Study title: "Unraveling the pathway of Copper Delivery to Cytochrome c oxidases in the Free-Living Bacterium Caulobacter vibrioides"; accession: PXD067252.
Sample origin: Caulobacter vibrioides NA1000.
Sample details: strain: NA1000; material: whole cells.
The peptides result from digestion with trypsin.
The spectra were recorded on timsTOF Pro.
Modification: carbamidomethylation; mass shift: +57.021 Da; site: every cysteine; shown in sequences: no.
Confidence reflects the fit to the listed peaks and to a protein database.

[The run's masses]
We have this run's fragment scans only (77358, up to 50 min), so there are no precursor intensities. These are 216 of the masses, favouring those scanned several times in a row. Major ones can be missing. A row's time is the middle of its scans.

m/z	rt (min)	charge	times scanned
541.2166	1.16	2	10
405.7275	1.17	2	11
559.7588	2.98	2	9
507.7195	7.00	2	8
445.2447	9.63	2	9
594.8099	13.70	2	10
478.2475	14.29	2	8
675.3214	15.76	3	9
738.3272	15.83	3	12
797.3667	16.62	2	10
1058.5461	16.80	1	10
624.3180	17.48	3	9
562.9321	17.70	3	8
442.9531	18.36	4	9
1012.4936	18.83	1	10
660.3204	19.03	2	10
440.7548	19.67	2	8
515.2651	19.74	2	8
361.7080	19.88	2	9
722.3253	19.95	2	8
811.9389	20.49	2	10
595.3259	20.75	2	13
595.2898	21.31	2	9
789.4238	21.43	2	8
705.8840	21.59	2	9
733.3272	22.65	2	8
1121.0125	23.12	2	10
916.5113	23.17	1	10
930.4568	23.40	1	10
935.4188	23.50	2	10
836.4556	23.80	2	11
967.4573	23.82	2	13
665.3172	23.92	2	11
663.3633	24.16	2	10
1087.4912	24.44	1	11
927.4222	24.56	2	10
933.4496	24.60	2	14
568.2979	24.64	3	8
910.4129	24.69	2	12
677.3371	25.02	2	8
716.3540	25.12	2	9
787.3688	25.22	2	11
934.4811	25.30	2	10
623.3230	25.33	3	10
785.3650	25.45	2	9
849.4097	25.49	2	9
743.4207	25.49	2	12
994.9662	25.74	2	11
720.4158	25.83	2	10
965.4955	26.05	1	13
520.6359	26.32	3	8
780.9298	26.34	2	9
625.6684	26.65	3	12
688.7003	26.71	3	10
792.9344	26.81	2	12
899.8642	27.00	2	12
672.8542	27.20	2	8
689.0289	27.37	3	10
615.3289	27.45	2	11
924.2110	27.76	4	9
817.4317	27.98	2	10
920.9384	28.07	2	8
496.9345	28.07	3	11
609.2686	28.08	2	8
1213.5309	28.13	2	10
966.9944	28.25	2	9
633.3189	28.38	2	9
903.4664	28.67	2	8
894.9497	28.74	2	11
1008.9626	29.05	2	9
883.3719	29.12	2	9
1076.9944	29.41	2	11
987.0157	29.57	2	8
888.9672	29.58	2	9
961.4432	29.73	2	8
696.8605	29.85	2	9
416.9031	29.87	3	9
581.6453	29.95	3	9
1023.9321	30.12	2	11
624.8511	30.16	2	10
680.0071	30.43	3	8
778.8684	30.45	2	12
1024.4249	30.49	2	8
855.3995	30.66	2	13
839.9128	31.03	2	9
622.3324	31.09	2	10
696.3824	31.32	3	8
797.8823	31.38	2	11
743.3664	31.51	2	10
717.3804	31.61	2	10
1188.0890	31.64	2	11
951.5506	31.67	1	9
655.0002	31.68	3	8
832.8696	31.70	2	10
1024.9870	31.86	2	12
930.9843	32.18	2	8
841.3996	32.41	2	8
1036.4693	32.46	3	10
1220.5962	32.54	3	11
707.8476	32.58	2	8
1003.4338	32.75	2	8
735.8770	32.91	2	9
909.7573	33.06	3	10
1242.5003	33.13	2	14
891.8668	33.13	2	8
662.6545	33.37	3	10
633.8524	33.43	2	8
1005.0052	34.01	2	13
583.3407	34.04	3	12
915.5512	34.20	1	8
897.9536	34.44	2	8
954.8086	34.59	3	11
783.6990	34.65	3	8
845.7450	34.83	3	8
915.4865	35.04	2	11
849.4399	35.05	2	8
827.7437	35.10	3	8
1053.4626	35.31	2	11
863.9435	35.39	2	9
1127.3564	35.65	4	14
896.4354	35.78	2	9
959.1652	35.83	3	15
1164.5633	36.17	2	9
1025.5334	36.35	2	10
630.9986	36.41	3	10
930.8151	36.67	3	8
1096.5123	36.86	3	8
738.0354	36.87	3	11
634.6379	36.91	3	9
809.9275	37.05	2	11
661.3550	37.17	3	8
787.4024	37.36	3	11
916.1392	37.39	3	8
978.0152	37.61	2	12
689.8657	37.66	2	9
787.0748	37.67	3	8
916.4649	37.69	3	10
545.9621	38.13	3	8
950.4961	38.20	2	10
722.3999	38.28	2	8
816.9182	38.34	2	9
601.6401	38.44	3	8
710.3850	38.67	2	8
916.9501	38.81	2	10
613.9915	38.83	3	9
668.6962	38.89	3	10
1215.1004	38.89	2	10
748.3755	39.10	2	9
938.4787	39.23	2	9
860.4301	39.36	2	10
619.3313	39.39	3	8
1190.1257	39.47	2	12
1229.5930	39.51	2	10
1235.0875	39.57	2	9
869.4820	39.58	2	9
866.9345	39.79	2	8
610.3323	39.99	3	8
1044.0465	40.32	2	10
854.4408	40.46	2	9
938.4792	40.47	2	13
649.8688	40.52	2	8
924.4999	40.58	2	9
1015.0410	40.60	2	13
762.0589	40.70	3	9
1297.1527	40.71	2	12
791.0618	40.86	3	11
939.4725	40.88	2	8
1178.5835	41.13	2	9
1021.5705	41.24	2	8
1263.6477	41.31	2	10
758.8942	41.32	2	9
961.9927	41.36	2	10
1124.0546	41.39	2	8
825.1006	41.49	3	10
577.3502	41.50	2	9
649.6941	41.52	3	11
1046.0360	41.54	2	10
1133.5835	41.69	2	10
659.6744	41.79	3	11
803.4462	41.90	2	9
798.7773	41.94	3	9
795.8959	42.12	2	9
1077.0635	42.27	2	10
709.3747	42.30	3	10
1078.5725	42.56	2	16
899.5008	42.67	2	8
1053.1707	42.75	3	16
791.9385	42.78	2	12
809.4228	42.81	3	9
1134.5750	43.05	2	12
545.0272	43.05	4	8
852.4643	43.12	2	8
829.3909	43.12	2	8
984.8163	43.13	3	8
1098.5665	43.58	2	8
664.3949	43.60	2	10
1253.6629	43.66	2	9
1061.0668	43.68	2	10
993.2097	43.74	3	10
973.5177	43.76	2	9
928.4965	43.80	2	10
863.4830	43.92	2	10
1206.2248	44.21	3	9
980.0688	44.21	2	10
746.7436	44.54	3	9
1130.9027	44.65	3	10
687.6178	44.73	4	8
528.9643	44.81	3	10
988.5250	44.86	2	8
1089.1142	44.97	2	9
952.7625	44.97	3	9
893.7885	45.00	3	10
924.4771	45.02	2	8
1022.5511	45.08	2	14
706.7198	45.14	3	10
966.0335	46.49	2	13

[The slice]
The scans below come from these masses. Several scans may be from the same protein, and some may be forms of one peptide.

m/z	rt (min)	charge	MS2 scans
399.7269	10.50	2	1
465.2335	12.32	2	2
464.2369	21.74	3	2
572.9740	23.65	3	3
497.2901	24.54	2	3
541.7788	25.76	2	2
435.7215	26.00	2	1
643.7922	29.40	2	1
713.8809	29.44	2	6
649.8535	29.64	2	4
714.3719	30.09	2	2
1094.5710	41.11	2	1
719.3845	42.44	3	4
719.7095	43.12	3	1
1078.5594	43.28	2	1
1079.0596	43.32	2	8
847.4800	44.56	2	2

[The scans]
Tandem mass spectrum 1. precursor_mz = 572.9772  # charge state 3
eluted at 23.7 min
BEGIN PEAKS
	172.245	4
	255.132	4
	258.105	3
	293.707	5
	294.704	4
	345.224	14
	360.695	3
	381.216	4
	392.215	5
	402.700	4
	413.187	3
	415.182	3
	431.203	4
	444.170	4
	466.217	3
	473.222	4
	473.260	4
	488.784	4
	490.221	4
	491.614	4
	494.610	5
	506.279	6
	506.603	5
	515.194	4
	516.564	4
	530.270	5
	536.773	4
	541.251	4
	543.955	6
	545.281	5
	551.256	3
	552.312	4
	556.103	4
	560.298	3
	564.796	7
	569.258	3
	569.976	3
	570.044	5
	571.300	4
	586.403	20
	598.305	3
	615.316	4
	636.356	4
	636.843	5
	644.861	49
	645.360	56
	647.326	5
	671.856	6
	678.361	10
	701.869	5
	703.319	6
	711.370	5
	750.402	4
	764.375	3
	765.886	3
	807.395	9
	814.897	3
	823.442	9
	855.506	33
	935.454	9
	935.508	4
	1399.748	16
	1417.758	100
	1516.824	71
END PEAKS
Plausible peptides:
1. AEVEGGYRPGDLKAVR (good)
Assigned peaks:
293.707 y5(2+)
345.224 y3
415.182 int(EVEG)
473.260 y13(3+)
506.279 y14(3+)
586.403 y5
636.356 y12-17(2+)
644.861 y12(2+)
645.360 y12(2+) M+1
750.402 y14-17(2+)
823.442 y15(2+)
855.506 y8
1399.748 y13-18
1417.758 y13
1516.824 y14

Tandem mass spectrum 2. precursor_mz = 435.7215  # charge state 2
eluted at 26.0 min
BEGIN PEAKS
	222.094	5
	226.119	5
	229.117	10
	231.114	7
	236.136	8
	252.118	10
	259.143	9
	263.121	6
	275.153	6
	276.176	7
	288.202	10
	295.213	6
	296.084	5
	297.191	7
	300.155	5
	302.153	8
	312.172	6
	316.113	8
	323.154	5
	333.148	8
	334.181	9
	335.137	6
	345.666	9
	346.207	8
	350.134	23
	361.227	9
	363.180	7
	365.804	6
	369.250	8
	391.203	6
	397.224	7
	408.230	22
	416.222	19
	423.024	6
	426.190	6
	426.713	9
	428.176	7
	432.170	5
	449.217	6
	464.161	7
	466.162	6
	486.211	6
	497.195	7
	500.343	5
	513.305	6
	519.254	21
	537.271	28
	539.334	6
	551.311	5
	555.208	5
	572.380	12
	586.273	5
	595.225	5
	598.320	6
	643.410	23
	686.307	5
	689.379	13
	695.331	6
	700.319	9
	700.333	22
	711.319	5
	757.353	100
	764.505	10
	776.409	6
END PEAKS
Plausible peptides:
1. LGYQ(+0.98)FNK (good)
Assigned peaks:
334.181 b3
350.134 int(GYQ(+0.98))
391.203 y3-17
408.230 y3
426.713 p-18(2+)
537.271 y4
700.333 y5
757.353 y6

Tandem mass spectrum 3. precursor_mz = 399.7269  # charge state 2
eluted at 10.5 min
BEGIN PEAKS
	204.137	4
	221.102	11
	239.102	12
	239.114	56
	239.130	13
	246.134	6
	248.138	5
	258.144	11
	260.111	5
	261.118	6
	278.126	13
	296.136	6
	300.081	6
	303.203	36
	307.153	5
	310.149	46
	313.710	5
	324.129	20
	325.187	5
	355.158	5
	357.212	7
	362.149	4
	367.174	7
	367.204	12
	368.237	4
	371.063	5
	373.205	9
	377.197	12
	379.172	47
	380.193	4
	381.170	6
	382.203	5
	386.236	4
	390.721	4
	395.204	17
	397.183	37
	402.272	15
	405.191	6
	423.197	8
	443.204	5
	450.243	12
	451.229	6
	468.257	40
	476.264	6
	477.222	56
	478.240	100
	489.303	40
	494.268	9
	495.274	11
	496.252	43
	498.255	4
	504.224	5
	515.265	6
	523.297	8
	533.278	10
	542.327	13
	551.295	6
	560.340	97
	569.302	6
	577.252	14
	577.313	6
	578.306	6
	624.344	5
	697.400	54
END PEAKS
Plausible peptides:
1. THASVVGK (firm)
Assigned peaks:
204.137 y2
221.102 b2-18
239.114 b2
258.144 int(ASV)
278.126 int(HAS-18)
296.136 int(HAS)
303.203 y3
310.149 b3
357.212 int(ASVV)
379.172 b4-18
390.721 p-18(2+)
395.204 int(HASV)
397.183 b4
402.272 y4
468.257 a5
478.240 b5-18
489.303 y5
496.252 b5
542.327 y6-18
560.340 y6
577.313 b6-18
697.400 y7

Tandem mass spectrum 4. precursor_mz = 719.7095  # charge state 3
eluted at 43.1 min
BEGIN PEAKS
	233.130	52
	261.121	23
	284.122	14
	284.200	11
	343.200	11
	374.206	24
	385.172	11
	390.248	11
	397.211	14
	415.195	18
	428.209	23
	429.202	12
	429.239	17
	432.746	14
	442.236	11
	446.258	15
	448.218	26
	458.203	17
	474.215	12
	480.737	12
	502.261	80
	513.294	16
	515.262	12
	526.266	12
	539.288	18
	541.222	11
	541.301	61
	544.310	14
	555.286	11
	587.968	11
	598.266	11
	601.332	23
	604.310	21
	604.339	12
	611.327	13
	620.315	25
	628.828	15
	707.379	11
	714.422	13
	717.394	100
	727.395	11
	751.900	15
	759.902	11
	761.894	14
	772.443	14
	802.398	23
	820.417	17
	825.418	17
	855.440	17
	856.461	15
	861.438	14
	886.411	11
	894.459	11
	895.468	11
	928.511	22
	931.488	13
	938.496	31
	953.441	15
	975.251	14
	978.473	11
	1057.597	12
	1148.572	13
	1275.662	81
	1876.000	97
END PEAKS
Plausible peptides:
1. AVADALVSQGVSQN(+0.98)VLGVDWK (good)
Assigned peaks:
428.209 b5
448.218 y3
458.203 int(GVDW)
541.301 b6
604.310 y5
717.394 y6
727.395 b8
855.440 b9
856.461 y16-18(2+)
894.459 b10-18
895.468 b10-17
931.488 y8

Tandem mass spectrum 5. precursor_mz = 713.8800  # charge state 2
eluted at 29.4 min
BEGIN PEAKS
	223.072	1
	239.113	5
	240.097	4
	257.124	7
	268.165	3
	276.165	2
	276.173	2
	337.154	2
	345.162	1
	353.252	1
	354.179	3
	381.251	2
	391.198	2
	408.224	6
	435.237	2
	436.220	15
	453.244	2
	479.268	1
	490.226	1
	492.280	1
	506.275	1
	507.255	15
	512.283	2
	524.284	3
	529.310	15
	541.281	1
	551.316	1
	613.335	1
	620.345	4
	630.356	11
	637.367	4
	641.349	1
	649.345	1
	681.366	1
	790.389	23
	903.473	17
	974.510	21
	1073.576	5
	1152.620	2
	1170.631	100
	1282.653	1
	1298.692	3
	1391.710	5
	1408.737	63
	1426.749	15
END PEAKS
Plausible peptides:
1. QQPVALCTPGVTR (firm)
Assigned peaks:
239.113 b2-18
240.097 b2-17
257.124 b2
268.165 int(PVA)
276.165 y2
337.154 b3-17
345.162 int(ALC)
354.179 b3
381.251 int(PVAL)
435.237 b4-18
436.220 b4-17
453.244 b4
506.275 b5-18
507.255 b5-17
512.283 y5-17
524.284 b5
529.310 y5
541.281 int(PVALC)
613.335 y6-17
620.345 b6-17
630.356 y6
637.367 b6
790.389 y7
903.473 y8
974.510 y9
1073.576 y10
1152.620 y11-18
1170.631 y11
1298.692 y12
1426.749 p

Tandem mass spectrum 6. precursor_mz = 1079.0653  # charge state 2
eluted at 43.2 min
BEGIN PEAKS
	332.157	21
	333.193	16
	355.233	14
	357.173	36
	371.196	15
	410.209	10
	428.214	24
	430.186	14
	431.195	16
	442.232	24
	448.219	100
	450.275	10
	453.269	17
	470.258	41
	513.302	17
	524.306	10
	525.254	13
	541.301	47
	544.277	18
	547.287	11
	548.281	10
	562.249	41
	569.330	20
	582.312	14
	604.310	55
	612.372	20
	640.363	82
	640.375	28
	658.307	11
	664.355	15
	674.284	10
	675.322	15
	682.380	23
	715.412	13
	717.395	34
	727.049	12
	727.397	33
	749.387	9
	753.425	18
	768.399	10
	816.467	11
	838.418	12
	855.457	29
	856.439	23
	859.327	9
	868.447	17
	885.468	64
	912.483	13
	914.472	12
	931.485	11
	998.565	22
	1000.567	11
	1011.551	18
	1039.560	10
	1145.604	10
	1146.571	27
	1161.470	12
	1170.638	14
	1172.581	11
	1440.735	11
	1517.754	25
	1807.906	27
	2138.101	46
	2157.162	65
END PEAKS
Same neutral mass as scan 4, in a different charge state and at about the same time. Shared peaks include scan 4's b5, b6, b8, b9, y3, y5, y6 and y8.
Plausible peptides:
1. AVADALVSQGVSQN(+0.98)VLGVDWK (good)
Assigned peaks:
333.193 y2
357.173 b4
371.196 int(ADAL)
410.209 b5-18
428.214 b5
431.195 y3-17
448.219 y3
513.302 a6
541.301 b6
547.287 y4
604.310 y5
612.372 a7
640.363 b7
717.395 y6
727.397 b8
816.467 y7
838.418 b9-17
855.457 b9
856.439 y16-18(2+)
912.483 b10
914.472 y8-17
931.485 y8
1011.551 b11
1146.571 y10
1440.735 b15
1517.754 y14
1807.906 b19-17

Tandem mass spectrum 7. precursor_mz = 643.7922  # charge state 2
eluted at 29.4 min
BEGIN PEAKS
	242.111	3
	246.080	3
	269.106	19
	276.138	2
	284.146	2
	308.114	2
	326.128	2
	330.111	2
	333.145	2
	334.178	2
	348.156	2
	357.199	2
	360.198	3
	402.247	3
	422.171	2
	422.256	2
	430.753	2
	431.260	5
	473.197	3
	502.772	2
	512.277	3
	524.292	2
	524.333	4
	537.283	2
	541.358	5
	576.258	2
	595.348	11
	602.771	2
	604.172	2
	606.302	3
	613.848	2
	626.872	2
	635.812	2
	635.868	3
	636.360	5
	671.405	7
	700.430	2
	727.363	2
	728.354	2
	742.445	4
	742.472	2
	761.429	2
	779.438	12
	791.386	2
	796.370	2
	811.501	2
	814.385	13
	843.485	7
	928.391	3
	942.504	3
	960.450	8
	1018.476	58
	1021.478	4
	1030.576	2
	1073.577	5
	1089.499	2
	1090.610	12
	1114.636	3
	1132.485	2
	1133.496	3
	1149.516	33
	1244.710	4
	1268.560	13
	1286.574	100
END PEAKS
Plausible peptides:
1. HMGFSNYQFR (firm)
Assigned peaks:
269.106 b2
308.114 b3-18
326.128 b3
473.197 b4
796.370 y6-18
814.385 y6
1018.476 y8
1132.485 y9-17
1149.516 y9
1286.574 p

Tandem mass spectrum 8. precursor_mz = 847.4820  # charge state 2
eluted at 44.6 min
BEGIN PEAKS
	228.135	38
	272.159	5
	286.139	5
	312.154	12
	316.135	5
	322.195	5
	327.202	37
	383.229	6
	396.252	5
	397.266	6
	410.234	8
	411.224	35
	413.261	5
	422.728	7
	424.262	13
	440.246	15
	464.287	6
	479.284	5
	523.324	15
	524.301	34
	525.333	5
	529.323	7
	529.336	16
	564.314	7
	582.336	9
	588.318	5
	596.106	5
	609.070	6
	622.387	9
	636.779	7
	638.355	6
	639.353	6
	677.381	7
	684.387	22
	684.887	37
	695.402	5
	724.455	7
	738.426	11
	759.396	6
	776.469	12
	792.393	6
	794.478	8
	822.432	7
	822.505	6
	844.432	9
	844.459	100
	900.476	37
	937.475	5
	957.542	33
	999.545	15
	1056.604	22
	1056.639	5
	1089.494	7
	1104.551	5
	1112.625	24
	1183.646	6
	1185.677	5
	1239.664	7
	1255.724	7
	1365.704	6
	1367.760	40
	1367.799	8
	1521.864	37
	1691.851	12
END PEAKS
Plausible peptides:
1. GVAVPDVVIPMSPLTAK (good)
Assigned peaks:
228.135 b3
312.154 int(VPD)
316.135 int(PMS)
327.202 b4
383.229 int(PLTA)
411.224 int(VPDV)
422.728 y8(2+)
424.262 b5
479.284 y9(2+)
529.336 y5
638.355 b7
684.387 y13(2+)
684.887 y13(2+) M+1
844.459 y8
957.542 y9
1056.604 y10
1367.760 y13
Further peaks fit a co-eluting peptide: TAPAVAALVPDLETAVR, 2+, precursor 847.48. Ions: b9 794.478, y8 900.476, y9 999.545, y10 1112.625, y15 1521.864

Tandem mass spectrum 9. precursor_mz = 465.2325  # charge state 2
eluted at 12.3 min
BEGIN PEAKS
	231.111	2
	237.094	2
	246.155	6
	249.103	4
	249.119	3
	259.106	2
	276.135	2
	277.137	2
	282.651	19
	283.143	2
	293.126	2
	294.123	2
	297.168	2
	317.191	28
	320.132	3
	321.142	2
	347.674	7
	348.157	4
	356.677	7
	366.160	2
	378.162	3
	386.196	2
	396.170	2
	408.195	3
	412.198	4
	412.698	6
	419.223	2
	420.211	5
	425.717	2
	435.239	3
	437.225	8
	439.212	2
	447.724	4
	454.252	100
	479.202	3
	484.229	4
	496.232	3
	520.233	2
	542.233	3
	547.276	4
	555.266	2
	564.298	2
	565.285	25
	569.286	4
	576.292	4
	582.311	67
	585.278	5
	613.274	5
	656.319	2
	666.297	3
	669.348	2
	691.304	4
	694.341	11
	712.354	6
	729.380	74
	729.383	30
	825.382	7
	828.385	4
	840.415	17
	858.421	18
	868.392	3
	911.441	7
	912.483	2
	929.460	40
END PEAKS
Plausible peptides:
1. AEFQHAAR (firm)
Assigned peaks:
246.155 y2
276.135 int(FQ)
283.143 y5-17(2+)
317.191 y3
348.157 b3
356.677 y6-17(2+)
437.225 y4-17
454.252 y4
484.229 int(FQHA)
542.233 int(EFQH)
565.285 y5-17
582.311 y5
585.278 a5
613.274 b5
666.297 b6-18
712.354 y6-17
729.380 y6
840.415 y7-18
858.421 y7
929.460 p

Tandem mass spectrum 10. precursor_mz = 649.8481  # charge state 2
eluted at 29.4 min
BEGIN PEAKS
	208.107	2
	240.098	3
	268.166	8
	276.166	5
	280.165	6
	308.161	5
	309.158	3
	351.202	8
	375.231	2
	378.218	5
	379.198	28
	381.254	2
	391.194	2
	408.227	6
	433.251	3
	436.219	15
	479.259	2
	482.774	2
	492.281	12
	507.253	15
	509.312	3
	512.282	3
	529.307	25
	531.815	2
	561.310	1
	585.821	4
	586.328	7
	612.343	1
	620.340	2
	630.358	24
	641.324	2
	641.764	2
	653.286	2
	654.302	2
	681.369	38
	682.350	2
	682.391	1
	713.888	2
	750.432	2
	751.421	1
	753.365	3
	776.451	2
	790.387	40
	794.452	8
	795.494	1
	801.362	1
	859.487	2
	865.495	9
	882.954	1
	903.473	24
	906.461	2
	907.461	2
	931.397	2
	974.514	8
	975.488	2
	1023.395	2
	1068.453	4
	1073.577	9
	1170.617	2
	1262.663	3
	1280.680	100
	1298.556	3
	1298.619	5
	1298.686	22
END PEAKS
Compared with scan 5, the neutral mass is about 128.06 Da lighter. Recurring here: scan 5's y2, y5, y6, y7, y8, y9, y10 and y11. Moved by the same mass: that scan's b6 to 509.312 (b5 here).
Plausible peptides:
1. QPVALCTPGVTR (firm)
Assigned peaks:
208.107 b2-18
268.166 int(PVA)
276.166 y2
308.161 b3-17
375.231 y3
378.218 b4-18
379.198 b4-17
492.281 b5-17
509.312 b5
512.282 y5-17
529.307 y5
585.821 y11(2+)
612.343 y6-18
630.358 y6
641.324 p-17(2+)
753.365 b7-17
790.387 y7
903.473 y8
906.461 b9-18
907.461 b9-18 M+1
974.514 y9
1073.577 y10
1170.617 y11
1298.686 p

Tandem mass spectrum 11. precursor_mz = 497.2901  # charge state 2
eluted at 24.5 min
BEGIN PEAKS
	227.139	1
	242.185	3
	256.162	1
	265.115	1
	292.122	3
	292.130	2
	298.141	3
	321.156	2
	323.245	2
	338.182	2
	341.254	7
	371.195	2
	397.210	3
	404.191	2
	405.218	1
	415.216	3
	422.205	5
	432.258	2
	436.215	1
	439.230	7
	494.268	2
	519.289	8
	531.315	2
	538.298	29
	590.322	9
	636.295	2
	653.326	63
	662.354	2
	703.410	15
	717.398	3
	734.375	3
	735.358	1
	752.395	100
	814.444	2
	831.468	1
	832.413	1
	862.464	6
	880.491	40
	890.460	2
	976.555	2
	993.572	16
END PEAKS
Plausible peptides:
1. LKVDVTYR (firm)
Assigned peaks:
242.185 b2
321.156 y2-17
323.245 b3-18
338.182 y2
341.254 b3
415.216 int(VDVT)
422.205 y3-17
439.230 y3
538.298 y4
636.295 y5-17
653.326 y5
752.395 y6
880.491 y7
993.572 p

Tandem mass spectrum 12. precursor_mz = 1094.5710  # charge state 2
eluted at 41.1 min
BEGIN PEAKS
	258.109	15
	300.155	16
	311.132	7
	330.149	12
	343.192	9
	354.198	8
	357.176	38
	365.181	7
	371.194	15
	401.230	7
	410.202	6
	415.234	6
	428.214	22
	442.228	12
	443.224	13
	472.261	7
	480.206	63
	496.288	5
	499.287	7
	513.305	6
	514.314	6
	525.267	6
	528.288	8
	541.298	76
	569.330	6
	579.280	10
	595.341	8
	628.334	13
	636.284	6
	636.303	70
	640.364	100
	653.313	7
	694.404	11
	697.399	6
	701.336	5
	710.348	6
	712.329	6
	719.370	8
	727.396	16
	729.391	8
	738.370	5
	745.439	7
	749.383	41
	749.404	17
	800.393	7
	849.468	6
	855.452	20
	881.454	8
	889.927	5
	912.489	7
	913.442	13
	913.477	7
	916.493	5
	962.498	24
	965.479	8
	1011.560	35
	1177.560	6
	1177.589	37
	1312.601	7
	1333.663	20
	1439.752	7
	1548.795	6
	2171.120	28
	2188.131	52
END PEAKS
Plausible peptides: unidentified

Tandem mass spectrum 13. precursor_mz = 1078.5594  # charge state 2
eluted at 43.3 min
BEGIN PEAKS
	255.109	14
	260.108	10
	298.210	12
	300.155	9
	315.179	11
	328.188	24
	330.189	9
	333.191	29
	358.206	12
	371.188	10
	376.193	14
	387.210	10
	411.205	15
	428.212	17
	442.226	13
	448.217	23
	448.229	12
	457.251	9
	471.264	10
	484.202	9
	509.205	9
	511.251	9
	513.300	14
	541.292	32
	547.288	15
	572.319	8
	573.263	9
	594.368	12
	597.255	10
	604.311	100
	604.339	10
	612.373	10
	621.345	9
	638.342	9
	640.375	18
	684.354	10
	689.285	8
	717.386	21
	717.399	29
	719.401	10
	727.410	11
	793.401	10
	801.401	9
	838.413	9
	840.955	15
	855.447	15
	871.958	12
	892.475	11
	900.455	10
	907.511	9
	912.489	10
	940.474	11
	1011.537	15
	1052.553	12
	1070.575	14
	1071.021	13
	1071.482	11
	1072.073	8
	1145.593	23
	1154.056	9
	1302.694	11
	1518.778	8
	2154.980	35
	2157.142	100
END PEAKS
Relative to scan 4, the neutral mass is about 1.00 Da lighter. Shared peaks include that scan's b5, b6, b8, b9, y3, y5 and y6.
Plausible peptides:
1. AVADALVSQGVSQNVLGVDWK (good)
Assigned peaks:
300.155 int(DAL)
315.179 y2-18
333.191 y2
428.212 b5
448.217 y3
513.300 a6
541.292 b6
547.288 y4
604.311 y5
612.373 a7
640.375 b7
717.399 y6
727.410 b8
855.447 b9
912.489 b10
1011.537 b11
1145.593 y10

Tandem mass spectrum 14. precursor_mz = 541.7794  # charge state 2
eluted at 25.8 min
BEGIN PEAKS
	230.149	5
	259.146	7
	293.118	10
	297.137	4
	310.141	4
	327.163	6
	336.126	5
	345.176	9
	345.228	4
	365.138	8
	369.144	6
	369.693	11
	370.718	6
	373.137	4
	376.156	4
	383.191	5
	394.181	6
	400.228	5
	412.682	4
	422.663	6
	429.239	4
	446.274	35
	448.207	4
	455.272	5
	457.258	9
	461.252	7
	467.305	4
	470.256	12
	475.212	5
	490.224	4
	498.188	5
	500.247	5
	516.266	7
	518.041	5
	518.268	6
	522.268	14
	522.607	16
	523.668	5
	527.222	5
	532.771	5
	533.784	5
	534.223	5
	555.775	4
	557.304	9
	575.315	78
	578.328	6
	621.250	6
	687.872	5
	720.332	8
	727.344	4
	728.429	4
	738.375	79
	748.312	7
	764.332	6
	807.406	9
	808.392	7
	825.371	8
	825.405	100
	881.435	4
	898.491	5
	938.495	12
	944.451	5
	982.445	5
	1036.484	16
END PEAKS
Plausible peptides:
1. SGLSYETVAR (firm)
Assigned peaks:
230.149 a3
327.163 b4-18
345.176 b4
345.228 y3
369.693 y6(2+)
429.239 y4-17
446.274 y4
490.224 b5-18
532.771 p-18(2+)
557.304 y5-18
575.315 y5
720.332 b7-18
738.375 y6
807.406 y7-18
808.392 y7-17
825.405 y7
938.495 y8

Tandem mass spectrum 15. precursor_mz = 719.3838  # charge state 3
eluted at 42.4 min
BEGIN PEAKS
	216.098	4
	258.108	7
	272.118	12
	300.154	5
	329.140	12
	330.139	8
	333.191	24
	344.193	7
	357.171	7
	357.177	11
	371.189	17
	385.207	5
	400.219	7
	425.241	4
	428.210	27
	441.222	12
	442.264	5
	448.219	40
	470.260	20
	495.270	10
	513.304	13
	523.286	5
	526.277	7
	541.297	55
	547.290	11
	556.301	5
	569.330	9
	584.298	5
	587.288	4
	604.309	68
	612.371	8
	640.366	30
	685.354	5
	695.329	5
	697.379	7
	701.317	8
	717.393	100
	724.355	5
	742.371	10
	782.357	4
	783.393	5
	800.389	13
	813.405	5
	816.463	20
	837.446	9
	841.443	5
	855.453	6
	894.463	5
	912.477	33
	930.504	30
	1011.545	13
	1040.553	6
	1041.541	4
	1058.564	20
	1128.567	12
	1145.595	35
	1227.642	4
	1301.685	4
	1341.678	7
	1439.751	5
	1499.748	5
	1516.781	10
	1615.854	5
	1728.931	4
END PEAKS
The same neutral mass as scan 13, in a different charge state. Shared peaks include that scan's b10, b11, y2, y3, y4, y5, y6 and y10.
Plausible peptides:
1. AVADALVSQGVSQNVLGVDWK (firm)
Assigned peaks:
216.098 y3-17(2+)
258.108 int(ADA)
300.154 int(DAL)
330.139 int(SQN)
333.191 y2
357.177 b4
385.207 int(LGVD)
400.219 y7-17(2+)
428.210 b5
448.219 y3
513.304 a6
523.286 b6-18
541.297 b6
547.290 y4
587.288 y5-17
604.309 y5
612.371 a7
640.366 b7
717.393 y6
816.463 y7
837.446 b9-18
855.453 b9
894.463 b10-18
912.477 b10
930.504 y8
1011.545 b11
1040.553 y9-18
1041.541 y9-17
1058.564 y9
1128.567 y10-17
1145.595 y10
1227.642 y11-17
1301.685 y12
1439.751 b15
1499.748 y14-17
1516.781 y14
1615.854 y15
1728.931 y16

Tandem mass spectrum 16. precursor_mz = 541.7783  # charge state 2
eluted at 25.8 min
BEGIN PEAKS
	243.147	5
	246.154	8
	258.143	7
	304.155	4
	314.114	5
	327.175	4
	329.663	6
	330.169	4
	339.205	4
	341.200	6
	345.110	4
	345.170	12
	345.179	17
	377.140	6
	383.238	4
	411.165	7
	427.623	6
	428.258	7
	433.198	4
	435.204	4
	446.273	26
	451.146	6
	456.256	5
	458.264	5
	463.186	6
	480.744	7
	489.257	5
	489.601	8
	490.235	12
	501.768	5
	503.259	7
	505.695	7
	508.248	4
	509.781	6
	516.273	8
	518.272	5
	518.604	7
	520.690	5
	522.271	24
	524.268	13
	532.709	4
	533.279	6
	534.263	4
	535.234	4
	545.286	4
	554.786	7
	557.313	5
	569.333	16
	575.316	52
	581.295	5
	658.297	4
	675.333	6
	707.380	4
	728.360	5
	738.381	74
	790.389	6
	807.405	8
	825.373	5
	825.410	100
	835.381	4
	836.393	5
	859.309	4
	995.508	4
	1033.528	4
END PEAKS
Same precursor as scan 14 and at about the same time. Shared peaks include scan 14's b4, y4, y5, y6 and y7.
Plausible peptides:
1. SGLSYETVAR (firm)
Assigned peaks:
246.154 y2
258.143 b3
330.169 int(ETV)
345.179 b4
428.258 y4-18
446.273 y4
489.257 y9-18(2+)
490.235 b5-18
508.248 b5
557.313 y5-18
575.316 y5
738.381 y6
807.405 y7-18
825.410 y7
995.508 y9

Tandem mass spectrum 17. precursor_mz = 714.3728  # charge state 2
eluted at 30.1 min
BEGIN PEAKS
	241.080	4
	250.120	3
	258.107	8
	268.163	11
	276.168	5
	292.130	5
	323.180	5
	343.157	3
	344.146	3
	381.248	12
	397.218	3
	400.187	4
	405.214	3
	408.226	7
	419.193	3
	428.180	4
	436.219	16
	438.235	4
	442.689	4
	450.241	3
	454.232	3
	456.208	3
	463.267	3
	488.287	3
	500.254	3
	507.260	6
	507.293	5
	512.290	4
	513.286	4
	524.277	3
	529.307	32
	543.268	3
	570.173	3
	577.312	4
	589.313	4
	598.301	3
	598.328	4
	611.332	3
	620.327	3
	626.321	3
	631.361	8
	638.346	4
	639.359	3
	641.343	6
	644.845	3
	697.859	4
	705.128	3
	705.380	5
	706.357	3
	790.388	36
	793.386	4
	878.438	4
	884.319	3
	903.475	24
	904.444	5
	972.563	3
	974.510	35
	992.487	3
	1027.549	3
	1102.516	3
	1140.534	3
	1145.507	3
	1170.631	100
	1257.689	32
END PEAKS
Compared with scan 5, this peptide measures about 0.99 Da heavier. The peaks in common include that scan's y2, y5, y7, y8, y9 and y11. Shifted by that mass: that scan's b2 to 258.107, b4 to 454.232, b6 to 638.346.
Plausible peptides:
1. Q(+0.98)QPVALCTPGVTR (fair)
2. QQ(+0.98)PVALCTPGVTR (speculative)
Assigned peaks, assuming the first:
241.080 b2-17
258.107 b2
268.163 int(PVA)
276.168 y2
381.248 int(PVAL)
436.219 b4-18
454.232 b4
507.260 b5-18
512.290 y5-17
529.307 y5
577.312 y11-17(2+)
638.346 b6
641.343 y12-17(2+)
790.388 y7
903.475 y8
974.510 y9
1170.631 y11

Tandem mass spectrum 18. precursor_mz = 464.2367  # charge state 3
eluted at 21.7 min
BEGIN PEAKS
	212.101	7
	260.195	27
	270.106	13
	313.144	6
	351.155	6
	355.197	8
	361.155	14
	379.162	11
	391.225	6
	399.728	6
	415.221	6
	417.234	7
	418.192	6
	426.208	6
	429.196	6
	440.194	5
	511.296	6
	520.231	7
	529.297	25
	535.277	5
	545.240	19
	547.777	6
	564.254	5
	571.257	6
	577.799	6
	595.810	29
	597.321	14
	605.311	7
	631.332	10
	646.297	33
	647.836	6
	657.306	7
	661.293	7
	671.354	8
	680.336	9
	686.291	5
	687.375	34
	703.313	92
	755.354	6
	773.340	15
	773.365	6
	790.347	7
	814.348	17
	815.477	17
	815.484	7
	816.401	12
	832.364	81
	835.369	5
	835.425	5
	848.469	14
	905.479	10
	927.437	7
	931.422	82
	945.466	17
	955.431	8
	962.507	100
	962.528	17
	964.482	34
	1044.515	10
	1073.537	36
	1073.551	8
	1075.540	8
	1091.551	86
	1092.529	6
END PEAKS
Plausible peptides:
1. AEVEGGYRPGDLK (firm)
Assigned peaks:
260.195 y2
270.106 int(PGD)
415.221 y4-17
426.208 int(RPGD)
429.196 b4
511.296 y5-18
529.297 y5
595.810 y11(2+)
848.469 y7
905.479 y8
945.466 y9-17
962.507 y9
1073.537 y10-18
1091.551 y10

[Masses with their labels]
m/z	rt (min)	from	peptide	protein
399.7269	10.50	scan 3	THASVVGK	YceI-family periplasmic protein (A0A0H3CBR8)
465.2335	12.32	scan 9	AEFQHAAR	ccoQ
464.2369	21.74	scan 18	AEVEGGYRPGDLK	Outer membrane protein (A0A0H3CCM9)
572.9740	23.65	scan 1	AEVEGGYRPGDLKAVR	Outer membrane protein (A0A0H3CCM9)
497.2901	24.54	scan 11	LKVDVTYR	Outer membrane protein (A0A0H3CCM9)
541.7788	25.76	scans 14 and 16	SGLSYETVAR	ccoQ
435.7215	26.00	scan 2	LGYQ(+0.98)FNK	Outer membrane protein (A0A0H3CCM9)
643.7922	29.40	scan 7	HMGFSNYQFR	YceI-family periplasmic protein (A0A0H3CBR8)
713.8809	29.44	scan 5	QQPVALCTPGVTR	Outer membrane protein (A0A0H3CCM9)
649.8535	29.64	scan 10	QPVALCTPGVTR	Outer membrane protein (A0A0H3CCM9)
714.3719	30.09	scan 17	Q(+0.98)QPVALCTPGVTR (site uncertain)	Outer membrane protein (A0A0H3CCM9)
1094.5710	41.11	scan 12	not assigned	-
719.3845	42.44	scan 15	AVADALVSQGVSQNVLGVDWK	Outer membrane protein (A0A0H3CCM9)
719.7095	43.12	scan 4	AVADALVSQGVSQN(+0.98)VLGVDWK	Outer membrane protein (A0A0H3CCM9)
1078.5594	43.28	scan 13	AVADALVSQGVSQNVLGVDWK	Outer membrane protein (A0A0H3CCM9)
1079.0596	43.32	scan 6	AVADALVSQGVSQN(+0.98)VLGVDWK	Outer membrane protein (A0A0H3CCM9)
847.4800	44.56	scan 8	GVAVPDVVIPMSPLTAK	Pyruvate kinase (A0A0H3C915)

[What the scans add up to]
- Scans 1, 2, 4, 5, 6, 10, 11, 13, 15, 17 and 18: 7 peptides of Outer membrane protein (CCNA_03609, A0A0H3CCM9). These scans cover residues 71-77, 81-96, 102-114, 209-216 and 354-374 of its 401 residues.
- Scans 3 and 7: 2 peptides of YceI-family periplasmic protein (CCNA_03503, A0A0H3CBR8). These scans cover residues 49-56 and 59-68 of its 213 residues.
- Scans 9, 14 and 16: 2 peptides of Cytochrome cbb3 oxidase, subunit ccoQ (ccoQ, A0A0H3C7E7). These scans cover residues 2-11 and 39-46 of its 55 residues.